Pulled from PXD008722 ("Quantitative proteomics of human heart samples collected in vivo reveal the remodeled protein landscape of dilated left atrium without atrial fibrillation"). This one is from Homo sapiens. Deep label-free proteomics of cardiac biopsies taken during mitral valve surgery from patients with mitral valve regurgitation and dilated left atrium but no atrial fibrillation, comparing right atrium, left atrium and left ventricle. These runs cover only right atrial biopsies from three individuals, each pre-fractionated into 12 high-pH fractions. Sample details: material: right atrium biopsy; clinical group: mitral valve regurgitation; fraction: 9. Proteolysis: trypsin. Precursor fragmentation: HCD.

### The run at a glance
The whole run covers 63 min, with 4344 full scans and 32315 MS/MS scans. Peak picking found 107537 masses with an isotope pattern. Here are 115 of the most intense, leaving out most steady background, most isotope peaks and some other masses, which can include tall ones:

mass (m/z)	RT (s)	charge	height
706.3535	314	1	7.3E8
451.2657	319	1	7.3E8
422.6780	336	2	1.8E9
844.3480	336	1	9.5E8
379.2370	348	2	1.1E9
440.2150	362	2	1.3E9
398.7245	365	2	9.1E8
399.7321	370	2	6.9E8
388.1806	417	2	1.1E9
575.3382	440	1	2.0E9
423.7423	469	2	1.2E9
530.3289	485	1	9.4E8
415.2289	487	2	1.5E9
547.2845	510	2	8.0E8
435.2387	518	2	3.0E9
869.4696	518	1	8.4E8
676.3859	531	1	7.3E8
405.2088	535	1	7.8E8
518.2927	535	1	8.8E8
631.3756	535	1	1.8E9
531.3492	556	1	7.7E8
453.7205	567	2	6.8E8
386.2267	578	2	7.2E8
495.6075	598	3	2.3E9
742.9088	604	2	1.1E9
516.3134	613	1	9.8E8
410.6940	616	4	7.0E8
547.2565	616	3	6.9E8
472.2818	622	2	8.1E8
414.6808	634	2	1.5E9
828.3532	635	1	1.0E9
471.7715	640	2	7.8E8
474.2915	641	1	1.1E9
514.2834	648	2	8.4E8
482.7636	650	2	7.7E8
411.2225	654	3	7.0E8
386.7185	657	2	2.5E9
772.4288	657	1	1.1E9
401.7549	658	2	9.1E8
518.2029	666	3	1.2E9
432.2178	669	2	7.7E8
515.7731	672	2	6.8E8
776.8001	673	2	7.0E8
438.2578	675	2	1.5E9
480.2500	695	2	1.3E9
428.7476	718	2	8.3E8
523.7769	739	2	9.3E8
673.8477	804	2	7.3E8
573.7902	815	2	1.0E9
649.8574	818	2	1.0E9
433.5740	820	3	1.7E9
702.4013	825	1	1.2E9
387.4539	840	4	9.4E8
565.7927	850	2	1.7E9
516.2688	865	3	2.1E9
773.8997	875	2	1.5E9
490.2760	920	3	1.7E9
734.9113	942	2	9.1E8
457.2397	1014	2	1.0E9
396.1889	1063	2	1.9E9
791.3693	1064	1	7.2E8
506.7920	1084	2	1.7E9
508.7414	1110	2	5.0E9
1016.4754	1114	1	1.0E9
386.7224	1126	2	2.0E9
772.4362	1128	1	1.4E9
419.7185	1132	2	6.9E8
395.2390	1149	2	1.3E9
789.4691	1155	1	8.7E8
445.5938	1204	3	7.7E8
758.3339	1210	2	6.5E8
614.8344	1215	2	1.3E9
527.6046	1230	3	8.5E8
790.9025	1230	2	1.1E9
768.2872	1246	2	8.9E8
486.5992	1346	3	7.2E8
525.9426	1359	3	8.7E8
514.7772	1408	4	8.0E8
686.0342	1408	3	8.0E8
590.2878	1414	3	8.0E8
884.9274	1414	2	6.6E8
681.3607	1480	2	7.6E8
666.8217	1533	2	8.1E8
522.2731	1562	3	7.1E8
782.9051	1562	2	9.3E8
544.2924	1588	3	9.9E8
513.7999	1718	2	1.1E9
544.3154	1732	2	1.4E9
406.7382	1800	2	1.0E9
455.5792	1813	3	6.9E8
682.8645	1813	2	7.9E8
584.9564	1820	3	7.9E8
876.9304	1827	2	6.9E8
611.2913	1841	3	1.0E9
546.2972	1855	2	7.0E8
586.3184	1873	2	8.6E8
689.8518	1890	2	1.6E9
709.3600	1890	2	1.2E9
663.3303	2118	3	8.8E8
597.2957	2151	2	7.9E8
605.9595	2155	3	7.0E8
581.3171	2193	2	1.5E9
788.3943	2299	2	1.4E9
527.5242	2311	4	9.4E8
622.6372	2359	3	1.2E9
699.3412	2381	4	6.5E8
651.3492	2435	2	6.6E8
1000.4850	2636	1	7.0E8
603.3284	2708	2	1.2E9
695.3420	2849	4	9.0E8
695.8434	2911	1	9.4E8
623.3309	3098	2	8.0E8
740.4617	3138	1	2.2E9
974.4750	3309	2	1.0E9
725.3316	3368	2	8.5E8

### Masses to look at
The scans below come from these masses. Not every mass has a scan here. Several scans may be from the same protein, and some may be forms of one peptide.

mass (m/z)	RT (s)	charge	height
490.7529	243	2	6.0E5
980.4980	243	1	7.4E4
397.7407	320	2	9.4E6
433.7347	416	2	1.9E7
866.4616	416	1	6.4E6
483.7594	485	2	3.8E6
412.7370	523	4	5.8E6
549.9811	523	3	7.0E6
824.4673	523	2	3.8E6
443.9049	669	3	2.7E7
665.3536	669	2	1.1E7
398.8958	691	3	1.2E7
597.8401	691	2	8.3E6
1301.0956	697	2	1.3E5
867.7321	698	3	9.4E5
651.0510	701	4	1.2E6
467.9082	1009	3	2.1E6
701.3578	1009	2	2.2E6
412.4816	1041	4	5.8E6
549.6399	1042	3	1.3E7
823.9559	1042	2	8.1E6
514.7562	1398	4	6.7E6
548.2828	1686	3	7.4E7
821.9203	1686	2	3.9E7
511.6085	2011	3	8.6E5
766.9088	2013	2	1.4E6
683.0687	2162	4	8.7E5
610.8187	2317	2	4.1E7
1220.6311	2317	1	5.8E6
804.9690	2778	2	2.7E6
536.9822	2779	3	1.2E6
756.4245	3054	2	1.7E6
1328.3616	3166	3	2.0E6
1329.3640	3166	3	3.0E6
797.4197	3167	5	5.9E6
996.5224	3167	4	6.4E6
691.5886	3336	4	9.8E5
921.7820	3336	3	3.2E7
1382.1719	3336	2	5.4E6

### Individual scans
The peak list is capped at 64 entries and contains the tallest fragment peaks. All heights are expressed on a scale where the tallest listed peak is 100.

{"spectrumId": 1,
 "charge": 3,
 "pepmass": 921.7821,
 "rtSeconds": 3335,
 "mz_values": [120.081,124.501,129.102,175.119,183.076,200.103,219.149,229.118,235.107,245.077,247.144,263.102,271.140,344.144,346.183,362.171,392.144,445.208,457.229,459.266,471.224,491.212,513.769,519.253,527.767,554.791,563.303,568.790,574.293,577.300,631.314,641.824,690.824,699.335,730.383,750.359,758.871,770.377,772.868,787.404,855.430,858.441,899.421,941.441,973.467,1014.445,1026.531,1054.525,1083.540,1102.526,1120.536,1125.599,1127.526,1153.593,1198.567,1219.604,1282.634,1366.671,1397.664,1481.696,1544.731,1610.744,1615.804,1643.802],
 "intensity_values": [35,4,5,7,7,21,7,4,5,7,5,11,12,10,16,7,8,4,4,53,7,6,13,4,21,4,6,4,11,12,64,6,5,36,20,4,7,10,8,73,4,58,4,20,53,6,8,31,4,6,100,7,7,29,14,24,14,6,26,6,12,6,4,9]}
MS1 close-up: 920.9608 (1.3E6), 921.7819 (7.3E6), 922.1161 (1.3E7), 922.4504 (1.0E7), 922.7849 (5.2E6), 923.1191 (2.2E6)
Peaks accounted for: {"y1 +R": 175.12, "y3 +GN": 346.18, "y4 +I": 459.27, "y5 +D": 574.29, "y6 +G": 631.31, "y7 +V": 730.38, "y8 +G": 787.40, "y9 +A": 858.44, "y10 +D": 973.47, "y11 +F": 1120.54, "y12 +V": 1219.60, "y13 +F": 1366.67, "y14 +D": 1481.70, "y15 +E": 1610.74, "b2 +AQ": 200.10, "b3 +A": 271.14, "b7": 770.38, "b9 +GN": 941.44, "b9++": 471.22, "b10 +L": 1054.53, "b10++": 527.77, "b11 +V": 1153.59, "b11++": 577.30, "b12 +E": 1282.63, "b12++": 641.82, "b13 +D": 1397.66, "b13++": 699.34, "b14 +F": 1544.73, "b14++": 772.87, "b15 +V": 1643.80, "y11-H2O": 1102.53, "b2-NH3": 183.08, "b10-NH3++": 519.25, "b11-NH3++": 568.79, "b13-NH3++": 690.82, "a10": 1026.53, "a11": 1125.60, "a15": 1615.80, "internal FV-CO": 219.15, "internal LD": 229.12, "internal DF-CO": 235.11, "internal ED": 245.08, "internal FV": 247.14, "internal DF": 263.10, "internal VED": 344.14, "internal DFV": 362.17, "internal EDF": 392.14, "internal LVED": 457.23, "internal VEDF": 491.21, "imm(F)": 120.08}
Interpretation: AQALDRDGNLVEDFVFDAGVGDIGNR [very strong]
Source protein: L-2-hydroxyglutarate dehydrogenase, mitochondrial (L2HGDH, Q9H9P8)

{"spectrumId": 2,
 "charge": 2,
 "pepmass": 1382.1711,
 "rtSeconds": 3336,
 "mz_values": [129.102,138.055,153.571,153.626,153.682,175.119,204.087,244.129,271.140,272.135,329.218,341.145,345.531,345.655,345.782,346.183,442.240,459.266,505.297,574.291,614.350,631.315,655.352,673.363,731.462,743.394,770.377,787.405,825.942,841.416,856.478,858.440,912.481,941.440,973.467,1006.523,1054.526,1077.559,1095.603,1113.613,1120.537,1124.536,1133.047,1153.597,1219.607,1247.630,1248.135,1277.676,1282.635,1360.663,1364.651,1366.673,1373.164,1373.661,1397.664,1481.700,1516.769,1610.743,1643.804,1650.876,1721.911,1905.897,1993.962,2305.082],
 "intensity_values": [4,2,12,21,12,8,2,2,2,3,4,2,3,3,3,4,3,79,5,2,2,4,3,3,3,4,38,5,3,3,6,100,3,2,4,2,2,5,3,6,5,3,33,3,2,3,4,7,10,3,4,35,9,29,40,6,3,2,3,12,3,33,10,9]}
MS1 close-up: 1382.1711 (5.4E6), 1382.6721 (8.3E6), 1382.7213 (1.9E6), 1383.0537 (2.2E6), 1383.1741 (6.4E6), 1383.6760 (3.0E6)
Same neutral mass as scan 1, in a different charge state and at about the same time. Recurring here: that scan's y8, y9, y10, y11, y12, y13, y14 and y15.
Peaks accounted for: {"y1 +R": 175.12, "y3 +GN": 346.18, "y4 +I": 459.27, "y5 +D": 574.29, "y6 +G": 631.32, "y8 +GV": 787.41, "y9 +A": 858.44, "y10 +D": 973.47, "y11 +F": 1120.54, "y12 +V": 1219.61, "y13 +F": 1366.67, "y14 +D": 1481.70, "y15 +E": 1610.74, "y19": 1993.96, "y21++ +RD": 1133.05, "b3 +AQA": 271.14, "b6 +LDR": 655.35, "b7 +D": 770.38, "b9 +GN": 941.44, "b10 +L": 1054.53, "b11 +V": 1153.60, "b12 +E": 1282.64, "b13 +D": 1397.66, "b15 +FV": 1643.80, "b17 +FD": 1905.90, "b22": 2305.08, "y2-NH3": 272.14, "y4-NH3": 442.24, "y9-NH3": 841.42, "y21-NH3++": 1124.54, "p-H2O++": 1373.16, "p-NH3++": 1373.66}
Interpretation: AQALDRDGNLVEDFVFDAGVGDIGNR [very strong]
Source protein: L-2-hydroxyglutarate dehydrogenase, mitochondrial (L2HGDH, Q9H9P8)

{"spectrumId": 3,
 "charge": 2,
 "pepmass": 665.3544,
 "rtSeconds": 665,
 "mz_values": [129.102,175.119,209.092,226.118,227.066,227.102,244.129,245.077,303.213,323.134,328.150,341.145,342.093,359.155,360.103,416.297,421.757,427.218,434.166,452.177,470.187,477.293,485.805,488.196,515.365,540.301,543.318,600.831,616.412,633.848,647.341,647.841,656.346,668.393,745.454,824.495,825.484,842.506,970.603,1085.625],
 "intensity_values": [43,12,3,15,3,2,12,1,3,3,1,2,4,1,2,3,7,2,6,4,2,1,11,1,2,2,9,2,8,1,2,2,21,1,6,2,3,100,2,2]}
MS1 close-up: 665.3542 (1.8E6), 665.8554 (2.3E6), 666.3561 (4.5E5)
Peaks accounted for: {"y1 +R": 175.12, "y2 +K": 303.21, "y3 +I": 416.30, "y4 +V": 515.37, "y5 +T": 616.41, "y6 +E": 745.45, "y7 +P": 842.51, "y7++": 421.76, "y8 +K": 970.60, "y8++": 485.81, "y9 +D": 1085.63, "y9++": 543.32, "y10++ +D": 600.83, "b2 +ED": 245.08, "b3 +D": 360.10, "b4 +K": 488.20, "y7-H2O": 824.50, "y7-NH3": 825.48, "y8-NH3++": 477.29, "b2-H2O": 227.07, "b3-H2O": 342.09, "b4-H2O": 470.19, "p-H2O++": 656.35, "internal PE-H2O": 209.09, "internal PE": 227.10, "internal DK": 244.13, "internal PET": 328.15, "internal DDK": 359.16, "internal PETV": 427.22, "internal PETVI": 540.30, "internal PETVIK": 668.39}
Interpretation: EDDKPETVIKR [very strong]
Source protein: GTP:AMP phosphotransferase AK3, mitochondrial (AK3, Q9UIJ7)

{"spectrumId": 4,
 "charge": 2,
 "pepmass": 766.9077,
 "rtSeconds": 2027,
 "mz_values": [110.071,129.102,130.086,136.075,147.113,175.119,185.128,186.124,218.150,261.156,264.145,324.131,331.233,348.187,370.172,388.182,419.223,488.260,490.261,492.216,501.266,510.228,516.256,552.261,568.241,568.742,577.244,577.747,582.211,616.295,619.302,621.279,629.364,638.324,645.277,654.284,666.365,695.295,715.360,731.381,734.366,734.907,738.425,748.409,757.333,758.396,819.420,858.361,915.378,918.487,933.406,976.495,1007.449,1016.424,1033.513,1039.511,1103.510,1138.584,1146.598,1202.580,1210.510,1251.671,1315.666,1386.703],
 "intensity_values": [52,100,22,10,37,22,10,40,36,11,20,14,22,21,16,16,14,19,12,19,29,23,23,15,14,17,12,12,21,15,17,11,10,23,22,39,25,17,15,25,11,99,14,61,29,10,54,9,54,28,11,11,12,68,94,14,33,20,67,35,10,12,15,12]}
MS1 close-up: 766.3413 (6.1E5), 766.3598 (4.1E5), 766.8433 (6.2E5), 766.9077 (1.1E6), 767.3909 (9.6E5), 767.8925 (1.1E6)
Peaks accounted for: {"y1 +K": 147.11, "y2 +A": 218.15, "y3 +L": 331.23, "b8": 933.41, "b10 +IG": 1103.51, "b10++": 552.26, "b11 +V": 1202.58, "b12 +L": 1315.67, "b13 +A": 1386.70, "y1-H2O": 129.10, "y1-NH3": 130.09, "b10-CH4SO": 1039.51, "b11-CH4SO": 1138.58, "b12-CH4SO": 1251.67, "p-CH4SO++": 734.91, "p-NH3++": 758.40}
Interpretation: DNM(ox)LRGTEIGVLAK [strong]
Source protein: GTP:AMP phosphotransferase AK3, mitochondrial (AK3, Q9UIJ7)

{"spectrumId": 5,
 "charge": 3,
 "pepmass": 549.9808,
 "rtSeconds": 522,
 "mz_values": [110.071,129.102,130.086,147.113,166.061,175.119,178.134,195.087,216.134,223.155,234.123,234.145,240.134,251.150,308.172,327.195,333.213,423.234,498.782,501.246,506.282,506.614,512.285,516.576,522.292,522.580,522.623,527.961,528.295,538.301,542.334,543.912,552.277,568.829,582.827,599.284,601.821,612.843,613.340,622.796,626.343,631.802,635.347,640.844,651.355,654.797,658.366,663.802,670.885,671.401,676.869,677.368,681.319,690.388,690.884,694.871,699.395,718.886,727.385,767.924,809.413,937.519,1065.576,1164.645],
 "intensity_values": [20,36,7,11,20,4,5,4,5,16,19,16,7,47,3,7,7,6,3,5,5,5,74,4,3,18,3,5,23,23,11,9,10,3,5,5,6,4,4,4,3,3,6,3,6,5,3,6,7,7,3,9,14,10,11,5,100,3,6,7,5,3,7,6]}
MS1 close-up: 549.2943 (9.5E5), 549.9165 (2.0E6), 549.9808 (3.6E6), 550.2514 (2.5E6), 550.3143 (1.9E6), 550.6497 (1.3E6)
Peaks accounted for: {"y1 +K": 147.11, "y2 +S": 234.15, "y3 +V": 333.21, "y6 +PLQ": 671.40, "y9++ +QRK": 542.33, "y12++ +GAE": 670.89, "y13++ +G": 699.40, "y14++ +H": 767.92, "y14+++": 512.29, "b2 +LH": 251.15, "b3 +G": 308.17, "b12++": 658.37, "y1-H2O": 129.10, "y1-NH3": 130.09, "y2-H2O": 216.13, "y13-H2O++": 690.39, "y13-NH3++": 690.88, "a2": 223.16, "internal HG": 195.09, "imm(H)": 110.07}
Interpretation: LHGGAEQRKPLQVSK [very strong]
Source protein: Synaptopodin 2-like protein (SYNPO2L, Q9H987)
Probable co-eluting peptide: EKEM(ox)ASM(ox)KEEFTR (3+, m/z 549.92): y1 175.12, y3 423.23, y4 552.28, y5 681.32, y6 809.41

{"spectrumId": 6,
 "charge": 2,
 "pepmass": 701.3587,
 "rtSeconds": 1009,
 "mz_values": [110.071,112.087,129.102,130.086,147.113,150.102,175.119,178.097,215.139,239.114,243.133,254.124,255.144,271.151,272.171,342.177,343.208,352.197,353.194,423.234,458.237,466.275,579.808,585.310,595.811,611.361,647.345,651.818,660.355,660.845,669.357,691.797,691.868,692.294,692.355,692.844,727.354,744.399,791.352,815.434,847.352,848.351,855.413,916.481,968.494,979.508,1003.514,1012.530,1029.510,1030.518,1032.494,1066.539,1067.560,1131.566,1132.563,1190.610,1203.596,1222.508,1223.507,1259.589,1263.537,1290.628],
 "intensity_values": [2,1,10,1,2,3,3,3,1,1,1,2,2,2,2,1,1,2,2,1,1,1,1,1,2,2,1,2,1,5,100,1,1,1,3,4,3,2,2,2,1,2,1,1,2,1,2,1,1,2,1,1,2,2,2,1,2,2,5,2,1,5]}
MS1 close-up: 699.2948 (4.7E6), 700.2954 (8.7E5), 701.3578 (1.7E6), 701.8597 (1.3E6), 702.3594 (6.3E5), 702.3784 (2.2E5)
Peaks accounted for: {"y1 +R": 175.12, "y2 +P": 272.17, "y7": 791.35, "y9 +IQ": 1032.49, "y10 +V": 1131.57, "b2 +NR": 271.15, "b5 +VIQ": 611.36, "y2-NH3": 255.14, "y3-NH3": 342.18, "y7-CH4SO": 727.35, "y8-CH4SO": 855.41, "y9-CH4SO": 968.49, "y10-CH4SO": 1067.56, "b2-NH3": 254.12, "b3-NH3": 353.19, "b4-NH3": 466.28, "b9-CH4SO": 979.51, "b10-CH4SO": 1066.54, "p-CH4SO++": 669.36, "p-H2O++": 692.36, "p-NH3++": 692.84, "imm(R-NH3)": 112.09, "y10 13C": 1132.56}
Interpretation: NRVIQPM(ox)GMSPR [weak] / NRVIQPMGM(ox)SPR [weak]
Positional isomers that this scan does not fully resolve.
Source protein: Chaperone Ric-8A (RIC8A, Q9NPQ8)

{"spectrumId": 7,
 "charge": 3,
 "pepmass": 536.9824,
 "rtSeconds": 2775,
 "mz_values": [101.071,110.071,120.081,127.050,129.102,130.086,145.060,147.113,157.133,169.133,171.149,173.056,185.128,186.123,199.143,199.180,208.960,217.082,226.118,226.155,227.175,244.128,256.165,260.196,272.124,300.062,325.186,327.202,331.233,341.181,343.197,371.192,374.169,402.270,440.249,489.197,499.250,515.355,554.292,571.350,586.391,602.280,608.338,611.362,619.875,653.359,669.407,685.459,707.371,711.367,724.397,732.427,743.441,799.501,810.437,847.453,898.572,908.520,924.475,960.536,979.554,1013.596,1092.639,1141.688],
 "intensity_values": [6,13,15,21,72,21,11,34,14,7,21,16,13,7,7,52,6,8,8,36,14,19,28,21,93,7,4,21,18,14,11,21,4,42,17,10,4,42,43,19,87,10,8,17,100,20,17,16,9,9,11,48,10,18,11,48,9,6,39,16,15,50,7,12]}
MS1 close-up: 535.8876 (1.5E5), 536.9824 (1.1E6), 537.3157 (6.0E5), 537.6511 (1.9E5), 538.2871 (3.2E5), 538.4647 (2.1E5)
Peaks accounted for: {"y1 +K": 147.11, "y2 +I": 260.20, "y3 +A": 331.23, "y4 +A": 402.27, "y5 +I": 515.36, "y6 +A": 586.39, "y7 +V": 685.46, "y8 +N": 799.50, "y9 +V": 898.57, "y10 +D": 1013.60, "y11 +K": 1141.69, "y11++": 571.35, "y12++ +P": 619.88, "y13++ +V": 669.41, "b2 +GD": 173.06, "b3 +V": 272.12, "b4 +V": 371.19, "b7 +PKD": 711.37, "b8 +V": 810.44, "b9 +N": 924.48, "y1-H2O": 129.10, "y1-NH3": 130.09, "y12-NH3++": 611.36, "a2": 145.06, "a3": 244.13, "a4": 343.20, "internal AI-CO": 157.13, "internal VV-CO": 171.15, "internal AI": 185.13, "internal VV": 199.14, "internal PK": 226.16, "internal AIA": 256.17, "internal AIAA": 327.20, "internal PKD": 341.18, "internal VPKD": 440.25, "internal PKDVN": 554.29, "internal PKDVNV": 653.36}
Interpretation: GDVVPKDVNVAIAAIK [very strong]
Source protein: Tubulin alpha-8 chain (TUBA8, Q9NY65)

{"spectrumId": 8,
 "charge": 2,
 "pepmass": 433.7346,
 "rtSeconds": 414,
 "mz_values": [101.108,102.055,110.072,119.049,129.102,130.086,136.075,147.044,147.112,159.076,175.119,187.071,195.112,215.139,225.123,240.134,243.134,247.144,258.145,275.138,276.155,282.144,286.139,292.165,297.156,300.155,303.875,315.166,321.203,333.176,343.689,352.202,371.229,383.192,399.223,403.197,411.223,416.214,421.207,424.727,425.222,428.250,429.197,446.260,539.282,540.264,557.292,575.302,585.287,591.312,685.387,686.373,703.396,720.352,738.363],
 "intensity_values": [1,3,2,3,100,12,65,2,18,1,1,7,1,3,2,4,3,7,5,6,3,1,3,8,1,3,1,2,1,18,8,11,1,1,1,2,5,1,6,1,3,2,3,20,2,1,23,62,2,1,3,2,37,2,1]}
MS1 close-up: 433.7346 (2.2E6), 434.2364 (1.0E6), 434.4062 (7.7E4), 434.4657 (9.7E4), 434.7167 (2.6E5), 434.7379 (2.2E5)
Peaks accounted for: {"y1 +K": 147.11, "y2 +E": 276.16, "y3 +G": 333.18, "y4 +L": 446.26, "y5 +E": 575.30, "y6 +K": 703.40, "y6++": 352.20, "b2 +YK": 292.17, "b3 +E": 421.21, "b5 +LG": 591.31, "b6 +E": 720.35, "y1-H2O": 129.10, "y1-NH3": 130.09, "y2-H2O": 258.15, "y3-H2O": 315.17, "y4-H2O": 428.25, "y5-H2O": 557.29, "y6-H2O": 685.39, "y6-NH3": 686.37, "y6-NH3++": 343.69, "b2-NH3": 275.14, "b3-H2O": 403.20, "p-H2O++": 424.73, "p-NH3++": 425.22, "internal GE-CO": 159.08, "internal GE": 187.07, "internal EL-CO": 215.14, "internal EL-H2O": 225.12, "internal EL": 243.13, "internal ELG-H2O": 282.14, "internal ELG": 300.16, "internal KEL": 371.23, "internal ELGE": 429.20, "imm(K)": 101.11, "imm(E)": 102.06, "imm(Y)": 136.08}
Interpretation: YKELGEK [very strong]
Source protein: Protein disulfide-isomerase A3 (PDIA3, P30101)

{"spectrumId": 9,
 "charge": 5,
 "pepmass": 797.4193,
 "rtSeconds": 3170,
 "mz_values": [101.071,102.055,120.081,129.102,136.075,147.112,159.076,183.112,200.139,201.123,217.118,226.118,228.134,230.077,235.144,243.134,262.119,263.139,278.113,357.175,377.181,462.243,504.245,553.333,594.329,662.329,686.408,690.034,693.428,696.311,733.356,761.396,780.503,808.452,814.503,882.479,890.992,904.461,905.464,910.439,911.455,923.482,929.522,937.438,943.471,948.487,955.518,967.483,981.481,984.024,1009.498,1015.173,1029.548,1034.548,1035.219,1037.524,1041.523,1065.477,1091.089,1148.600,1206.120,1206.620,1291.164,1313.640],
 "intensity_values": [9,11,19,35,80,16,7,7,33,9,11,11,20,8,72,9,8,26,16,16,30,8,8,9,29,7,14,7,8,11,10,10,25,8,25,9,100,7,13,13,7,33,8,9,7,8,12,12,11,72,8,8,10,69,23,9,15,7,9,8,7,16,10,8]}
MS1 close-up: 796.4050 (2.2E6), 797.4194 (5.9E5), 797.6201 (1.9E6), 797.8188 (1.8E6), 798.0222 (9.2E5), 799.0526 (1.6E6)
Peaks accounted for: {"y1 +K": 147.11, "y6": 686.41, "y7 +K": 814.50, "y8 +D": 929.52, "y15++": 890.99, "y15+++": 594.33, "y16++ +E": 955.52, "y17++ +G": 984.02, "y18++ +T": 1034.55, "y18+++": 690.03, "y19++ +L": 1091.09, "y20++ +D": 1148.60, "y21++ +D": 1206.12, "y23++ +GI": 1291.16, "y28+++": 1035.22, "b2 +VY": 263.14, "b3 +N": 377.18, "b19++": 1037.52, "y1-H2O": 129.10, "y15-NH3++": 882.48, "a2": 235.14, "internal TG": 159.08, "internal TV-H2O": 183.11, "internal NI-CO": 200.14, "internal TV": 201.12, "internal NI": 228.13, "internal IE": 243.13, "internal FN": 262.12, "internal YN": 278.11, "internal NIE": 357.18, "internal NIEF": 504.25, "imm(Q)": 101.07, "imm(E)": 102.06, "imm(F)": 120.08, "imm(Y)": 136.08, "y21++ 13C": 1206.62}
Interpretation: VYNIEFNPPKTVGIDDLTGEPLIQREDDKPETVIK [strong]
Source protein: GTP:AMP phosphotransferase AK3, mitochondrial (AK3, Q9UIJ7)

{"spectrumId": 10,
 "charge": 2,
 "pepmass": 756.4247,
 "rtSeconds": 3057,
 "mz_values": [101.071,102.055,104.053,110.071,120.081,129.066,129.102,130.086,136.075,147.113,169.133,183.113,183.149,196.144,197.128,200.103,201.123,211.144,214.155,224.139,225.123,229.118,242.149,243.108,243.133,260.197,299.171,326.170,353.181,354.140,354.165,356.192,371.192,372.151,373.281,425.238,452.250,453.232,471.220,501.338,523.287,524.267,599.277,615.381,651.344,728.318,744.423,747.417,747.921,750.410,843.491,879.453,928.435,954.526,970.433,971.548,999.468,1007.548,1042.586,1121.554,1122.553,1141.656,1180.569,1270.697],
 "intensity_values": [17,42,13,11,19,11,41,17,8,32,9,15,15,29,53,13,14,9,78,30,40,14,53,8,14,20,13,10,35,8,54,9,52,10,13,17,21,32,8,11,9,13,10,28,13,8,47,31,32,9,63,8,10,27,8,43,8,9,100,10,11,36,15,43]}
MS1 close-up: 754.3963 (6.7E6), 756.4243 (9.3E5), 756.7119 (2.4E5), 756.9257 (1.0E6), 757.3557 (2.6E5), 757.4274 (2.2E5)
Peaks accounted for: {"y1 +K": 147.11, "y2 +L": 260.20, "y3 +L": 373.28, "y4 +Q": 501.34, "y5 +N": 615.38, "y6 +E": 744.42, "y7 +V": 843.49, "y8 +Q": 971.55, "y9 +A": 1042.59, "y10 +V": 1141.66, "y11 +E": 1270.70, "b2 +QL": 242.15, "b3 +E": 371.19, "y1-H2O": 129.10, "y1-NH3": 130.09, "y8-NH3": 954.53, "b2-H2O": 224.14, "b2-NH3": 225.12, "b3-H2O": 353.18, "b3-NH3": 354.17, "b4-H2O": 452.25, "b4-NH3": 453.23, "b5-H2O": 523.29, "b5-NH3": 524.27, "b6-H2O": 651.34, "b7-H2O": 750.41, "b8-H2O": 879.45, "b10-H2O": 1121.55, "a1": 101.07, "a2": 214.16, "p-H2O++": 747.42, "internal AQ": 200.10, "internal EV-CO": 201.12, "internal EV": 229.12, "internal NQ": 243.11, "internal LE": 243.13, "internal VAQ": 299.17, "internal ENQ-H2O": 354.14, "internal NQL": 356.19, "internal ENQ": 372.15, "internal QVEN": 471.22, "imm(E)": 102.06, "p-H2O++ 13C": 747.92, "b10-H2O 13C": 1122.55}
Interpretation: QLEVAQVENQLLK [very strong]
Source protein: Myocardial zonula adherens protein (MYZAP, P0CAP1)

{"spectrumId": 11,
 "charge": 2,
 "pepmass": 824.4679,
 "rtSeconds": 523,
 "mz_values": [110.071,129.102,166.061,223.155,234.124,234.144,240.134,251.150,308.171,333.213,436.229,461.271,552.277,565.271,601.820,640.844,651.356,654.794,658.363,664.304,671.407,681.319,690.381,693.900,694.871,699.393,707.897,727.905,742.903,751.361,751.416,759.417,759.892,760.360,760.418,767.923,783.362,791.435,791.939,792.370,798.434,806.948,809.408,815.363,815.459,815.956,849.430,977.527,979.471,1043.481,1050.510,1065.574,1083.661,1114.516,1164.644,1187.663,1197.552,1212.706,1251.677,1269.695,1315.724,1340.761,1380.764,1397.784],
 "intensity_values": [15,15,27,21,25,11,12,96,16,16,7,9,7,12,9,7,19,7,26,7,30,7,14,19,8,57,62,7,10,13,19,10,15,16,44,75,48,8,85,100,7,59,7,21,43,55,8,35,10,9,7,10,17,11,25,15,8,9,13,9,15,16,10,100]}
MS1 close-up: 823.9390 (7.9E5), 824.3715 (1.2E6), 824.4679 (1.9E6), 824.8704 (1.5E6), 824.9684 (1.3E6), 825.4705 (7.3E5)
The same neutral mass as scan 5, in a different charge state and at about the same time. Recurring here: that scan's b2, b3, b12++, y2, y3, y6, y13++ and y14++.
Peaks accounted for: {"y2 +SK": 234.14, "y3 +V": 333.21, "y4 +Q": 461.27, "y6 +PL": 671.41, "y9 +QRK": 1083.66, "y10 +E": 1212.71, "y12 +GA": 1340.76, "y13 +G": 1397.78, "y13++": 699.39, "y14++ +H": 767.92, "b2 +LH": 251.15, "b3 +G": 308.17, "b5 +GA": 436.23, "b6 +E": 565.27, "b8 +QR": 849.43, "b9 +K": 977.53, "b11 +PL": 1187.66, "b12 +Q": 1315.72, "b12++": 658.36, "b13++ +V": 707.90, "b14++ +S": 751.42, "y1-H2O": 129.10, "y13-NH3": 1380.76, "y14-NH3++": 759.42, "b14-NH3++": 742.90, "a2": 223.16, "p-H2O++": 815.46, "p-NH3++": 815.96, "imm(H)": 110.07}
Interpretation: LHGGAEQRKPLQVSK [very strong]
Source protein: Synaptopodin 2-like protein (SYNPO2L, Q9H987)
Probable co-eluting peptide: EKEM(ox)ASM(ox)KEEFTR (2+, m/z 824.37): y4 552.28, y5 681.32, y6 809.41, y8 1043.48, y9 1114.52

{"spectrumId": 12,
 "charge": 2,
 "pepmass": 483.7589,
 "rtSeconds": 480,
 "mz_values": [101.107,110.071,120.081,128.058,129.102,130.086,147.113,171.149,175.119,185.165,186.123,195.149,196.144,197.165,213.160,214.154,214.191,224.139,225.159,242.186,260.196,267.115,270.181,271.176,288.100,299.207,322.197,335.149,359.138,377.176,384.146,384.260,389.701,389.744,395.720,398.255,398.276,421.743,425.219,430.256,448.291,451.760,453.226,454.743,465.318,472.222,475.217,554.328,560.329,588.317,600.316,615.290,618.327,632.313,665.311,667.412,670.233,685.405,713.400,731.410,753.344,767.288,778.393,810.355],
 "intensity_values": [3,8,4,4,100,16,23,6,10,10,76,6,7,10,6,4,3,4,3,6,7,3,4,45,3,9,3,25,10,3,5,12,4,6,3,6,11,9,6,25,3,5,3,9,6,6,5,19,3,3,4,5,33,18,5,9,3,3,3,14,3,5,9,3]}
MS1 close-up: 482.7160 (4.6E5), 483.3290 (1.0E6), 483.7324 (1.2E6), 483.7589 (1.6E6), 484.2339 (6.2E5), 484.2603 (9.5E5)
Peaks accounted for: {"y1 +K": 147.11, "y2 +L": 260.20, "b2 +KL": 242.19, "y1-H2O": 129.10, "y1-NH3": 130.09, "y4-H2O": 384.26, "b2-NH3": 225.16, "a1": 101.11, "a2": 214.19}
Interpretation: KLC(cam)M(diox)AALK [weak]
Source protein: Vitamin D-binding protein (GC, P02774), if the peptide is right

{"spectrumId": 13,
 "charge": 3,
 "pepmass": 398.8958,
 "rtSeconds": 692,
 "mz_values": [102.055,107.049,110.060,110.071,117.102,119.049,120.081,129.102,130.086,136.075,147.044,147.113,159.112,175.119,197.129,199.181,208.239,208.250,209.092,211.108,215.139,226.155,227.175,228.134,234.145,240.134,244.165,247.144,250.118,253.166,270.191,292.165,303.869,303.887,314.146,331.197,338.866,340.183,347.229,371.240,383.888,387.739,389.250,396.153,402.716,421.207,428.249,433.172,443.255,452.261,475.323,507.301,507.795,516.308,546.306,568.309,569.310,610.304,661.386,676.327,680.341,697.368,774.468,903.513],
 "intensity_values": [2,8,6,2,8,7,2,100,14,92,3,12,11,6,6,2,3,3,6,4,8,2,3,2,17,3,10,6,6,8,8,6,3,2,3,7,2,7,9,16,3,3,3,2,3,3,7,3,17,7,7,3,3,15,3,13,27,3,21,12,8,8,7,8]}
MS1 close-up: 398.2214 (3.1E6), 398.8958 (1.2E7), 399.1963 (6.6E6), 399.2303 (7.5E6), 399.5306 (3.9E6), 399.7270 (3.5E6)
Against scan 8, this peptide measures about 328.21 Da heavier. The peaks in common include that scan's b2, b3 and y1. Moved by the same mass, divided by the ion's charge: scan 8's y3 to 661.39 (y6 here), y4 to 774.47 (y7 here), y5 to 903.51 (y8 here), y6++ to 516.31 (y9++ here).
Peaks accounted for: {"y1 +K": 147.11, "y2 +S": 234.15, "y3 +L": 347.23, "y4 +K": 475.32, "y6 +GE": 661.39, "y6++": 331.20, "y7 +L": 774.47, "y7++": 387.74, "y8 +E": 903.51, "y8++": 452.26, "y9++ +K": 516.31, "b2 +YK": 292.17, "b3 +E": 421.21, "b3++": 211.11, "y1-H2O": 129.10, "y1-NH3": 130.09, "y8-H2O++": 443.26, "y9-H2O++": 507.30, "y9-NH3++": 507.80, "internal KELG": 428.25, "imm(E)": 102.06, "imm(Y)": 136.08}
Interpretation: YKELGEKLSK [very strong]
Source protein: Protein disulfide-isomerase A3 (PDIA3, P30101)

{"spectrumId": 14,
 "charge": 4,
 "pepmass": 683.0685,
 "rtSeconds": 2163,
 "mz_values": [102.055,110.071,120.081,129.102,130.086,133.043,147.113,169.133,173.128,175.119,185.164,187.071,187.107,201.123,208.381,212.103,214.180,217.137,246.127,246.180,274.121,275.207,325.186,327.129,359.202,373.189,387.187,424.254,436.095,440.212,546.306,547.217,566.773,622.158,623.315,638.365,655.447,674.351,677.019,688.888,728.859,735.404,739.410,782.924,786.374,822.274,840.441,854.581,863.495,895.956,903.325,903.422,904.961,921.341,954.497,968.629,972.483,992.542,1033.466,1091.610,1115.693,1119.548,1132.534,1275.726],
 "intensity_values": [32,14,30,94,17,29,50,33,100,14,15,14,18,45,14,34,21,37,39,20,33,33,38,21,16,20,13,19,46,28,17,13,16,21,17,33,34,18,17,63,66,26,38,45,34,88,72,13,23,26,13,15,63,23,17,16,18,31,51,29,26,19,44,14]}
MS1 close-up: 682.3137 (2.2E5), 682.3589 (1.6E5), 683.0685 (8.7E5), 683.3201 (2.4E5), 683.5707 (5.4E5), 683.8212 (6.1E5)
Peaks accounted for: {"y1 +K": 147.11, "y2 +K": 275.21, "y6": 655.45, "y8 +AK": 854.58, "y9 +N": 968.63, "y10 +F": 1115.69, "y11 +C(cam)": 1275.73, "y11++": 638.37, "y12++ +T": 688.89, "y13++ +T": 739.41, "y14++ +S": 782.92, "y15++ +D": 840.44, "y16++ +E": 904.96, "y17++ +V": 954.50, "b2 +SL": 201.12, "b4 +GE": 387.19, "b5 +C(cam)": 547.22, "b7 +C(cam)D": 822.27, "b8 +V": 921.34, "y1-H2O": 129.10, "y1-NH3": 130.09, "y16-H2O++": 895.96, "b8-H2O": 903.33, "a2": 173.13, "internal GE": 187.07, "internal C(cam)C(cam)D": 436.10, "imm(E)": 102.06, "imm(F)": 120.08, "imm(C(cam))": 133.04}
Interpretation: SLGEC(cam)C(cam)DVEDSTTC(cam)FNAKGPLLKK [very strong]
Source protein: Vitamin D-binding protein (GC, P02774)

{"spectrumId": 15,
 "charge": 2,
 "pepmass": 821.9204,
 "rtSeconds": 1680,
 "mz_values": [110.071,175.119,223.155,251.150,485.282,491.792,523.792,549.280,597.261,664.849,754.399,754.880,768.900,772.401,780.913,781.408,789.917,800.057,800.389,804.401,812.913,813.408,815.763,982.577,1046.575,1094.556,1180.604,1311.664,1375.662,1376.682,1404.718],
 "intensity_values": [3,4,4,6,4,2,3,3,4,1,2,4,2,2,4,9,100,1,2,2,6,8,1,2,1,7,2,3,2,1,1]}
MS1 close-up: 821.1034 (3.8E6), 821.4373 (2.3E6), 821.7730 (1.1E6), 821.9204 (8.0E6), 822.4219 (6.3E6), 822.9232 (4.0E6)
Peaks accounted for: {"y1 +R": 175.12, "y4 +NM(ox)L": 549.28, "y8": 1046.58, "y8++": 523.79, "b2 +HL": 251.15, "b6": 597.26, "b10": 1094.56, "y4-CH4SO": 485.28, "y8-CH4SO": 982.58, "y8-CH4SO++": 491.79, "y12-NH3": 1375.66, "b13-CH4SO": 1404.72, "a2": 223.16, "p-CH4SO++": 789.92, "p-H2O++": 812.91, "p-NH3++": 813.41, "imm(H)": 110.07}
Interpretation: HLSSGDLLRDNM(ox)LR [strong]
Source protein: GTP:AMP phosphotransferase AK3, mitochondrial (AK3, Q9UIJ7)

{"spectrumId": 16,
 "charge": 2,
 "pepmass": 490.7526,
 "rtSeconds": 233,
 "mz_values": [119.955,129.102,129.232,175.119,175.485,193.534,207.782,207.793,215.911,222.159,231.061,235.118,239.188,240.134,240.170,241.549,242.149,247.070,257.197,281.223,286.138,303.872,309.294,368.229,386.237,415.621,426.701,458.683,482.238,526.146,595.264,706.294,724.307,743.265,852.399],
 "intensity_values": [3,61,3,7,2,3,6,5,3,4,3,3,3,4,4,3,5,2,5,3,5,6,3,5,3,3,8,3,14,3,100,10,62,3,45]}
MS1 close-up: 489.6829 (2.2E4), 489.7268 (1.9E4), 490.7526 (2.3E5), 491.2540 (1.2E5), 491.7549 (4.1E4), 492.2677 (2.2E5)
Peaks accounted for: {"y1 +R": 175.12, "y4 +PYC(cam)": 595.26, "y5 +E": 724.31, "y6 +K": 852.40, "y6++": 426.70, "b2 +KK": 257.20, "b3 +E": 386.24, "b4++ +P": 242.15, "y5-H2O": 706.29, "b2-H2O": 239.19, "b2-NH3": 240.17, "b3-H2O": 368.23, "p-NH3++": 482.24}
Interpretation: KKEPYC(cam)R [very strong]
Source protein: L-2-hydroxyglutarate dehydrogenase, mitochondrial (L2HGDH, Q9H9P8)

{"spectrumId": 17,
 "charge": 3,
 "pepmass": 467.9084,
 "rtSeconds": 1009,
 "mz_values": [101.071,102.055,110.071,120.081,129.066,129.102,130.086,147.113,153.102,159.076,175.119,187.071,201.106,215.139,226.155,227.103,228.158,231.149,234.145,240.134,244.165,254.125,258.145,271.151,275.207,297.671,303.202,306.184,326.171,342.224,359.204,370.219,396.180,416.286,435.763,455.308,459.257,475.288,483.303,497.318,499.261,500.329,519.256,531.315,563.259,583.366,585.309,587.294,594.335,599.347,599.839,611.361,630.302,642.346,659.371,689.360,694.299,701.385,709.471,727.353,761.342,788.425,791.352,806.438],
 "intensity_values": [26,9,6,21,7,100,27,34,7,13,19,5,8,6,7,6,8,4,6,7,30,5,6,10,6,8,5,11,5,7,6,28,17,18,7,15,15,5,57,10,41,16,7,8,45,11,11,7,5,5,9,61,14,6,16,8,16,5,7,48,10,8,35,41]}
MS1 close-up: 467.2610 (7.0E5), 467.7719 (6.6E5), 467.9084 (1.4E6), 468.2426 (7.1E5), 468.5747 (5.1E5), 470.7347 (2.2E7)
Peaks accounted for: {"y1 +R": 175.12, "y3 +SP": 359.20, "y5 +GM(ox)": 563.26, "y6 +M": 694.30, "y7 +P": 791.35, "y7++": 396.18, "b2 +NR": 271.15, "b3 +V": 370.22, "b4 +I": 483.30, "b5 +Q": 611.36, "b5++": 306.18, "y5-CH4SO": 499.26, "y6-CH4SO": 630.30, "y7-CH4SO": 727.35, "b2-NH3": 254.13, "b5-NH3": 594.34, "b5-NH3++": 297.67, "a3": 342.22, "a4": 455.31, "a5": 583.37, "internal RVIQ": 497.32, "imm(Q)": 101.07}
Interpretation: NRVIQPMGM(ox)SPR [very strong]
Source protein: Chaperone Ric-8A (RIC8A, Q9NPQ8)

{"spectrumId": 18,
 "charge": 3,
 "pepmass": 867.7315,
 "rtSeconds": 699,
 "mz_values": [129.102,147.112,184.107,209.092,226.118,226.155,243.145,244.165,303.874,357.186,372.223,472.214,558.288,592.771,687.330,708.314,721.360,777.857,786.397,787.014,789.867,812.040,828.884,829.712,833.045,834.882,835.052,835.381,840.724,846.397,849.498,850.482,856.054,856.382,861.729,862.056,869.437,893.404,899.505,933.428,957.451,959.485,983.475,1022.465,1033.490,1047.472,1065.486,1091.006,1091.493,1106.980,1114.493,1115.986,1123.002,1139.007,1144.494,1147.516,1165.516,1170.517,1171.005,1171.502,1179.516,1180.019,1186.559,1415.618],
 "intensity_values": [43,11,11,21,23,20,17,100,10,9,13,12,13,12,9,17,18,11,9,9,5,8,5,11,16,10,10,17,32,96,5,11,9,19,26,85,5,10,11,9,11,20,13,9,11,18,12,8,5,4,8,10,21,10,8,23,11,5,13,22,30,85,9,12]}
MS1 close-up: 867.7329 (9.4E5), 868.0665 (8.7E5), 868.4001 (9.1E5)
Peaks accounted for: {"y1 +K": 147.11, "y2 +P": 244.17, "y4 +GA": 372.22, "y6 +GE": 558.29, "y7 +E": 687.33, "y8 +V": 786.40, "y9 +M(ox)": 933.43, "y10 +N": 1047.47, "y11++ +H": 592.77, "y14 +SSG": 1415.62, "y14++": 708.31, "y16++ +QI": 828.88, "y17++ +E": 893.40, "y18++ +K": 957.45, "y20++ +SE": 1065.49, "y21++ +D": 1123.00, "y22++ +N": 1180.02, "y22+++": 787.01, "y23+++ +K": 829.71, "b2 +NK": 243.15, "b3 +N": 357.19, "b4 +D": 472.21, "b10": 1186.56, "b14++": 777.86, "b15++ +N": 834.88, "b22++": 1179.52, "y1-H2O": 129.10, "y2-H2O": 226.16, "y9-CH4SO": 869.44, "y10-CH4SO": 983.48, "y20-CH4SO++": 1033.49, "y21-CH4SO++": 1091.01, "y21-NH3++": 1114.49, "y22-NH3++": 1171.50, "b2-NH3": 226.12, "b20-NH3++": 1106.98, "b22-H2O++": 1170.52, "b22-NH3++": 1171.01, "p-CH4SO+++": 846.40, "p-H2O+++": 861.73, "p-NH3+++": 862.06, "b15++ 13C": 835.38}
Interpretation: NKNDSEKEQISSGHNM(ox)VEGEGAPK [very strong]
Source protein: F-box only protein 40 (FBXO40, Q9UH90)

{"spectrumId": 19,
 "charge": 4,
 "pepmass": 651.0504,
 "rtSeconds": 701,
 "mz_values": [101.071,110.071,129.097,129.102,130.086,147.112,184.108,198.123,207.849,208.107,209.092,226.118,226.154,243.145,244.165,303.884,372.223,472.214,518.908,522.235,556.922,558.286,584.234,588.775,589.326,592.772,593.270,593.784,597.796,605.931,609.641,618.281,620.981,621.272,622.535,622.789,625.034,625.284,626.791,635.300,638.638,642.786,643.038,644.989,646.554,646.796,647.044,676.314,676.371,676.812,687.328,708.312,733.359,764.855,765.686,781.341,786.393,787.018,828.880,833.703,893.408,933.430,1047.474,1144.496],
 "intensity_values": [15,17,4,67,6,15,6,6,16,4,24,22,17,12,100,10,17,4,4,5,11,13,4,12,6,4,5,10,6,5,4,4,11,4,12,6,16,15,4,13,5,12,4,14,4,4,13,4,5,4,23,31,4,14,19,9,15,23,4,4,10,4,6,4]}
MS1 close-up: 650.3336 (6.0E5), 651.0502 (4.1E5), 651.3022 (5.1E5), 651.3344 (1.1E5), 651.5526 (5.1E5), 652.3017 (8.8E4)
The same neutral mass as scan 18, at another charge and at about the same time. Shared peaks include that scan's y8, y9, y10, y11++, y14++, y16++, y17++ and y22+++.
Peaks accounted for: {"y1 +K": 147.11, "y2 +P": 244.17, "y4 +GA": 372.22, "y6 +GE": 558.29, "y7 +E": 687.33, "y8 +V": 786.39, "y9 +M(ox)": 933.43, "y10 +N": 1047.47, "y11++ +H": 592.77, "y14++ +SSG": 708.31, "y15++ +I": 764.86, "y16++ +Q": 828.88, "y17++ +E": 893.41, "y18+++ +K": 638.64, "y22+++": 787.02, "y23++++ +K": 622.54, "b2 +NK": 243.15, "b4 +ND": 472.21, "b10++": 593.78, "b14+++": 518.91, "b15+++ +N": 556.92, "b16+++ +M(ox)": 605.93, "y1-H2O": 129.10, "y1-NH3": 130.09, "y2-H2O": 226.15, "y14-CH4SO++": 676.31, "b2-NH3": 226.12, "p-NH3++++": 646.80, "imm(Q)": 101.07, "imm(H)": 110.07, "y11++ 13C": 593.27, "y23++++ 13C": 622.79, "y14-CH4SO++ 13C": 676.81}
Interpretation: NKNDSEKEQISSGHNM(ox)VEGEGAPK [very strong]
Source protein: F-box only protein 40 (FBXO40, Q9UH90)

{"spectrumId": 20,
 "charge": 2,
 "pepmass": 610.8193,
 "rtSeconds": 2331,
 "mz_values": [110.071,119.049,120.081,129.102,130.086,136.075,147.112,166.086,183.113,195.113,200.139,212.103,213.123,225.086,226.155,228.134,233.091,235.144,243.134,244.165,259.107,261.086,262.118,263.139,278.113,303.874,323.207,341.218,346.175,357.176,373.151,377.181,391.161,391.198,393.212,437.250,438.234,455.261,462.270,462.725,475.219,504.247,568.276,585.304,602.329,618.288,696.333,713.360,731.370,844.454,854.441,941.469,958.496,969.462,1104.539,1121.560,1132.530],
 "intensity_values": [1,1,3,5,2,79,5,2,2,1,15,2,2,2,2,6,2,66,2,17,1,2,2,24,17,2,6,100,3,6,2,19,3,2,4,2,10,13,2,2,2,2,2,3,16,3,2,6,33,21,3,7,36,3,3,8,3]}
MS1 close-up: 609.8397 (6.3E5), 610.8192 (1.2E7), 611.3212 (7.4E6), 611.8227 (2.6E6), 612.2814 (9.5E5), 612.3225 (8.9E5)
Against scan 9, the neutral mass is about 2762.44 Da lighter. The peaks in common include that scan's b2, b3 and y1.
Peaks accounted for: {"y1 +K": 147.11, "y2 +P": 244.17, "y3 +P": 341.22, "y4 +N": 455.26, "y5 +F": 602.33, "y6 +E": 731.37, "y7 +I": 844.45, "y8 +N": 958.50, "y9 +Y": 1121.56, "b2 +VY": 263.14, "b3 +N": 377.18, "y1-H2O": 129.10, "y1-NH3": 130.09, "y2-H2O": 226.16, "y3-H2O": 323.21, "y4-H2O": 437.25, "y4-NH3": 438.23, "y5-NH3": 585.30, "y6-H2O": 713.36, "y8-NH3": 941.47, "y9-NH3": 1104.54, "a2": 235.14, "internal PP": 195.11, "internal NI-CO": 200.14, "internal NP": 212.10, "internal NI": 228.13, "internal IE": 243.13, "internal FN": 262.12, "internal YN": 278.11, "internal NIE": 357.18, "internal EFN-H2O": 373.15, "internal EFN": 391.16, "internal YNI": 391.20, "internal NIEF": 504.25, "imm(F)": 120.08, "imm(Y)": 136.08}
Interpretation: VYNIEFNPPK [very strong]
Source protein: GTP:AMP phosphotransferase AK3, mitochondrial (AK3, Q9UIJ7)

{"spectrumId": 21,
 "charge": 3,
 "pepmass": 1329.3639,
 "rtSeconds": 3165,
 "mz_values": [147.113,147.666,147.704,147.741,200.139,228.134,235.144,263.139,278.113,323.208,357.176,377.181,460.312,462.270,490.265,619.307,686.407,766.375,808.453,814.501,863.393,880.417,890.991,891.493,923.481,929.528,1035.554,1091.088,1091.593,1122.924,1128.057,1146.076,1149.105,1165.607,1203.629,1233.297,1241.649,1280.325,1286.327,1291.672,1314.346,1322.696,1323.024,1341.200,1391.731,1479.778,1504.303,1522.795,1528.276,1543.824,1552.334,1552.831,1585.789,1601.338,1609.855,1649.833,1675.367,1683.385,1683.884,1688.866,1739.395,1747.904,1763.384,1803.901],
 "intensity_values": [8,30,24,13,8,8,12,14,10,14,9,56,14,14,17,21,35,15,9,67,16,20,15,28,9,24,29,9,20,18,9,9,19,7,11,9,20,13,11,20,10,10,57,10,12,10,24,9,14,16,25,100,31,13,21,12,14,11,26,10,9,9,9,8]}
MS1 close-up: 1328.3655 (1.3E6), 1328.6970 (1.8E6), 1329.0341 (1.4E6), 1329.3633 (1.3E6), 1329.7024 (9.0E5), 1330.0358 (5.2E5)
Peaks accounted for: {"y1 +K": 147.11, "y4 +TVI": 460.31, "y6 +PE": 686.41, "y7 +K": 814.50, "y8 +D": 929.53, "y15++": 891.49, "y19++": 1091.59, "y20++ +D": 1149.11, "y23++ +GID": 1291.67, "y24++ +V": 1341.20, "y25++ +T": 1391.73, "y27++ +PK": 1504.30, "y28++ +P": 1552.83, "y29++ +N": 1609.86, "y30++ +F": 1683.39, "y31++ +E": 1747.90, "b2 +VY": 263.14, "b3 +N": 377.18, "b4 +I": 490.27, "b5 +E": 619.31, "b6 +F": 766.38, "b7 +N": 880.42, "b27++": 1528.28, "b28++ +D": 1585.79, "b29++ +K": 1649.83, "y28-H2O++": 1543.82, "y29-NH3++": 1601.34, "y31-NH3++": 1739.40, "b7-NH3": 863.39, "a2": 235.14, "a4": 462.27, "p-H2O+++": 1322.70, "p-NH3+++": 1323.02, "internal NI-CO": 200.14, "internal NI": 228.13, "internal YN": 278.11, "internal PPK": 323.21, "internal NIE": 357.18, "y30++ 13C": 1683.88}
Interpretation: VYNIEFNPPKTVGIDDLTGEPLIQ(deam)REDDKPETVIK via the M+2 peak [strong]
Source protein: GTP:AMP phosphotransferase AK3, mitochondrial (AK3, Q9UIJ7)

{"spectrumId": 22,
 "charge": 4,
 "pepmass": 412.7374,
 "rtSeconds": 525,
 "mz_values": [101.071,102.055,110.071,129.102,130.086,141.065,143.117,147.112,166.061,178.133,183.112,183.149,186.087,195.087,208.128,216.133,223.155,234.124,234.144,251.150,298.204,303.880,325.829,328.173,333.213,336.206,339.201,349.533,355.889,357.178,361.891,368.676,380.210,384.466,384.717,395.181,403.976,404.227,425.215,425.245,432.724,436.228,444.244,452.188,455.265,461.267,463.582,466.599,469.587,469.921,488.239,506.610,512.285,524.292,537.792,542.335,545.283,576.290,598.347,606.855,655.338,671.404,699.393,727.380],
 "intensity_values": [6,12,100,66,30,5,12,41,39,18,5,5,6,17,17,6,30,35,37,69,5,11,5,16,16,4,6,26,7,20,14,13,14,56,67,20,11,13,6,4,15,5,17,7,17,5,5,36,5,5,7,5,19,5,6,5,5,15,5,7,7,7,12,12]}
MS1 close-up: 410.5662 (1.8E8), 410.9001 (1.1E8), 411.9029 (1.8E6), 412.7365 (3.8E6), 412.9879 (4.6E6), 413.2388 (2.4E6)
The same neutral mass as scan 5, at another charge and at about the same time. Recurring here: scan 5's b2, y1, y2, y3, y6, y9++, y13++ and y14+++.
Peaks accounted for: {"y1 +K": 147.11, "y2 +S": 234.14, "y3 +V": 333.21, "y4 +Q": 461.27, "y6 +PL": 671.40, "y6++": 336.21, "y9++ +QRK": 542.34, "y9+++": 361.89, "y10++ +E": 606.86, "y13++ +GGA": 699.39, "y13+++": 466.60, "y14+++ +H": 512.29, "y14++++": 384.47, "b2 +LH": 251.15, "b5 +GGA": 436.23, "b8++ +EQR": 425.22, "b10++ +KP": 537.79, "y1-H2O": 129.10, "y1-NH3": 130.09, "y2-H2O": 216.13, "y4-NH3": 444.24, "y10-NH3++": 598.35, "a2": 223.16, "internal GGA": 186.09, "internal HG": 195.09, "internal PLQ": 339.20, "imm(Q)": 101.07, "imm(E)": 102.06, "imm(H)": 110.07, "y14++++ 13C": 384.72}
Interpretation: LHGGAEQRKPLQVSK [very strong]
Source protein: Synaptopodin 2-like protein (SYNPO2L, Q9H987)

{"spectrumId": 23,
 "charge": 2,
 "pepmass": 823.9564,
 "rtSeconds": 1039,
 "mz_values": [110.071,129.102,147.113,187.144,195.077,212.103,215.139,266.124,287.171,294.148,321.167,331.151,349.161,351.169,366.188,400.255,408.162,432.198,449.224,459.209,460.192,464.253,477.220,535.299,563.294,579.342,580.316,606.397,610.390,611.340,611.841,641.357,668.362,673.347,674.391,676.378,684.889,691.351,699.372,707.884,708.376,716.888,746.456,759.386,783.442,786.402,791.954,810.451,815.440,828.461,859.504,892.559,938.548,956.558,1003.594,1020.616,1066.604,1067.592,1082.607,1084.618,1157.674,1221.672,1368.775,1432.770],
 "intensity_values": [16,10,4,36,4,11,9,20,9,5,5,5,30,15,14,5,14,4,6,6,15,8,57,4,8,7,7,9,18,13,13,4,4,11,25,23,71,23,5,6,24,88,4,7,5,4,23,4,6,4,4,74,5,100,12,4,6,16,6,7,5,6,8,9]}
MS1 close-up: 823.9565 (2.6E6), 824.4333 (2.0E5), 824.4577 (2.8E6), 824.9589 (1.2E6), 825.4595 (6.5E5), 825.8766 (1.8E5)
Peaks accounted for: {"y1 +K": 147.11, "y2 +M(ox)": 294.15, "y3 +G": 351.17, "y4 +L": 464.25, "y6 +PL": 674.39, "y8 +GK": 859.50, "y9 +P": 956.56, "y10 +Q": 1084.62, "y11 +H": 1221.67, "y11++": 611.34, "y12++ +N": 668.36, "y13 +P": 1432.77, "y13++": 716.89, "b2 +TI": 215.14, "b5 +PNH": 563.29, "b6 +Q": 691.35, "y1-H2O": 129.10, "y3-CH4SO": 287.17, "y4-CH4SO": 400.26, "y6-CH4SO": 610.39, "y9-CH4SO": 892.56, "y10-CH4SO": 1020.62, "y10-NH3": 1067.59, "y11-CH4SO": 1157.67, "y11-CH4SO++": 579.34, "y13-CH4SO": 1368.78, "y13-CH4SO++": 684.89, "y13-NH3++": 708.38, "a2": 187.14, "a5": 535.30, "p-CH4SO++": 791.95, "p-NH3++": 815.44, "internal PN": 212.10, "internal HQ": 266.12, "internal PNH": 349.16, "internal PNHQ": 477.22, "internal PGKPLL": 606.40, "imm(H)": 110.07, "y11++ 13C": 611.84}
Interpretation: TIPNHQPGKPLLGM(ox)K [very strong]
Source protein: Ubiquinone biosynthesis O-methyltransferase, mitochondrial (COQ3, Q9NZJ6)

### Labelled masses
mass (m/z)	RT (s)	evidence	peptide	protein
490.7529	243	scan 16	KKEPYC(cam)R	L2HGDH
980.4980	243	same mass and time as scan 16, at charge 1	KKEPYC(cam)R	L2HGDH
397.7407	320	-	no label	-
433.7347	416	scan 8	YKELGEK	PDIA3
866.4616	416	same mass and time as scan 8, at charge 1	YKELGEK	PDIA3
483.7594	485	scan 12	KLC(cam)M(diox)AALK (only a guess)	GC, if the peptide is right
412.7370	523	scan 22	LHGGAEQRKPLQVSK	SYNPO2L
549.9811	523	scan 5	LHGGAEQRKPLQVSK	SYNPO2L
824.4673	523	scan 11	LHGGAEQRKPLQVSK	SYNPO2L
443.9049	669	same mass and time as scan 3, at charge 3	EDDKPETVIKR	AK3
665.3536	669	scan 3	EDDKPETVIKR	AK3
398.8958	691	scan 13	YKELGEKLSK	PDIA3
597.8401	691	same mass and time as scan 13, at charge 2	YKELGEKLSK	PDIA3
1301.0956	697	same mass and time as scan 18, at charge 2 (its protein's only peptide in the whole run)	NKNDSEKEQISSGHNM(ox)VEGEGAPK	FBXO40 (rests on one peptide)
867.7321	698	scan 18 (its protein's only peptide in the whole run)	NKNDSEKEQISSGHNM(ox)VEGEGAPK	FBXO40 (rests on one peptide)
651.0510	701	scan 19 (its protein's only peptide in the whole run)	NKNDSEKEQISSGHNM(ox)VEGEGAPK	FBXO40 (rests on one peptide)
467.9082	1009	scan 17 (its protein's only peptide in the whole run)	NRVIQPMGM(ox)SPR	RIC8A (rests on one peptide)
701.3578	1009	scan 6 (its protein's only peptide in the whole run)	NRVIQPM(ox)GMSPR (site uncertain)	RIC8A (rests on one peptide)
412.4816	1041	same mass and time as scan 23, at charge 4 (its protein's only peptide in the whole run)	TIPNHQPGKPLLGM(ox)K	COQ3 (rests on one peptide)
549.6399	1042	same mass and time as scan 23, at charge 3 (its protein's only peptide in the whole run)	TIPNHQPGKPLLGM(ox)K	COQ3 (rests on one peptide)
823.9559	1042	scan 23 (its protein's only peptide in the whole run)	TIPNHQPGKPLLGM(ox)K	COQ3 (rests on one peptide)
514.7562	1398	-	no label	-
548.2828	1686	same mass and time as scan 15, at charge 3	HLSSGDLLRDNM(ox)LR	AK3
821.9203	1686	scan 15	HLSSGDLLRDNM(ox)LR	AK3
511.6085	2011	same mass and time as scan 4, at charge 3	DNM(ox)LRGTEIGVLAK	AK3
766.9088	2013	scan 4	DNM(ox)LRGTEIGVLAK	AK3
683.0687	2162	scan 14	SLGEC(cam)C(cam)DVEDSTTC(cam)FNAKGPLLKK	GC
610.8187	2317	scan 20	VYNIEFNPPK	AK3
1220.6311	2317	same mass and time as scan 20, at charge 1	VYNIEFNPPK	AK3
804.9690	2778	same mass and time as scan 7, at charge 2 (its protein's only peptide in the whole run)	GDVVPKDVNVAIAAIK	TUBA8 (rests on one peptide)
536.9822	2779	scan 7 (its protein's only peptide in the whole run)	GDVVPKDVNVAIAAIK	TUBA8 (rests on one peptide)
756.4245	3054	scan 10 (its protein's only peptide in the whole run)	QLEVAQVENQLLK	MYZAP (rests on one peptide)
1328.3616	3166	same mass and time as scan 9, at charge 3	VYNIEFNPPKTVGIDDLTGEPLIQREDDKPETVIK	AK3
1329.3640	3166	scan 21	VYNIEFNPPKTVGIDDLTGEPLIQ(deam)REDDKPETVIK via the M+2 peak	AK3
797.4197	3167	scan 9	VYNIEFNPPKTVGIDDLTGEPLIQREDDKPETVIK	AK3
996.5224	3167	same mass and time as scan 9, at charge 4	VYNIEFNPPKTVGIDDLTGEPLIQREDDKPETVIK	AK3
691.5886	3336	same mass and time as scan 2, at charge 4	AQALDRDGNLVEDFVFDAGVGDIGNR	L2HGDH
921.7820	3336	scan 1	AQALDRDGNLVEDFVFDAGVGDIGNR	L2HGDH
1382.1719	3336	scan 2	AQALDRDGNLVEDFVFDAGVGDIGNR	L2HGDH

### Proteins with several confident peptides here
- Scans 1, 2 and 16: 2 peptides of L-2-hydroxyglutarate dehydrogenase, mitochondrial (L2HGDH, Q9H9P8). These scans cover residues 174-180 and 406-431 of its 463 residues.
- Scans 3, 4, 9, 15, 20 and 21: 5 peptides of GTP:AMP phosphotransferase AK3, mitochondrial (AK3, Q9UIJ7). These scans cover residues 35-57 and 137-172 of its 227 residues.
- Scans 8 and 13: 2 peptides of Protein disulfide-isomerase A3 (PDIA3, P30101). These scans cover residues 416-425 of its 505 residues.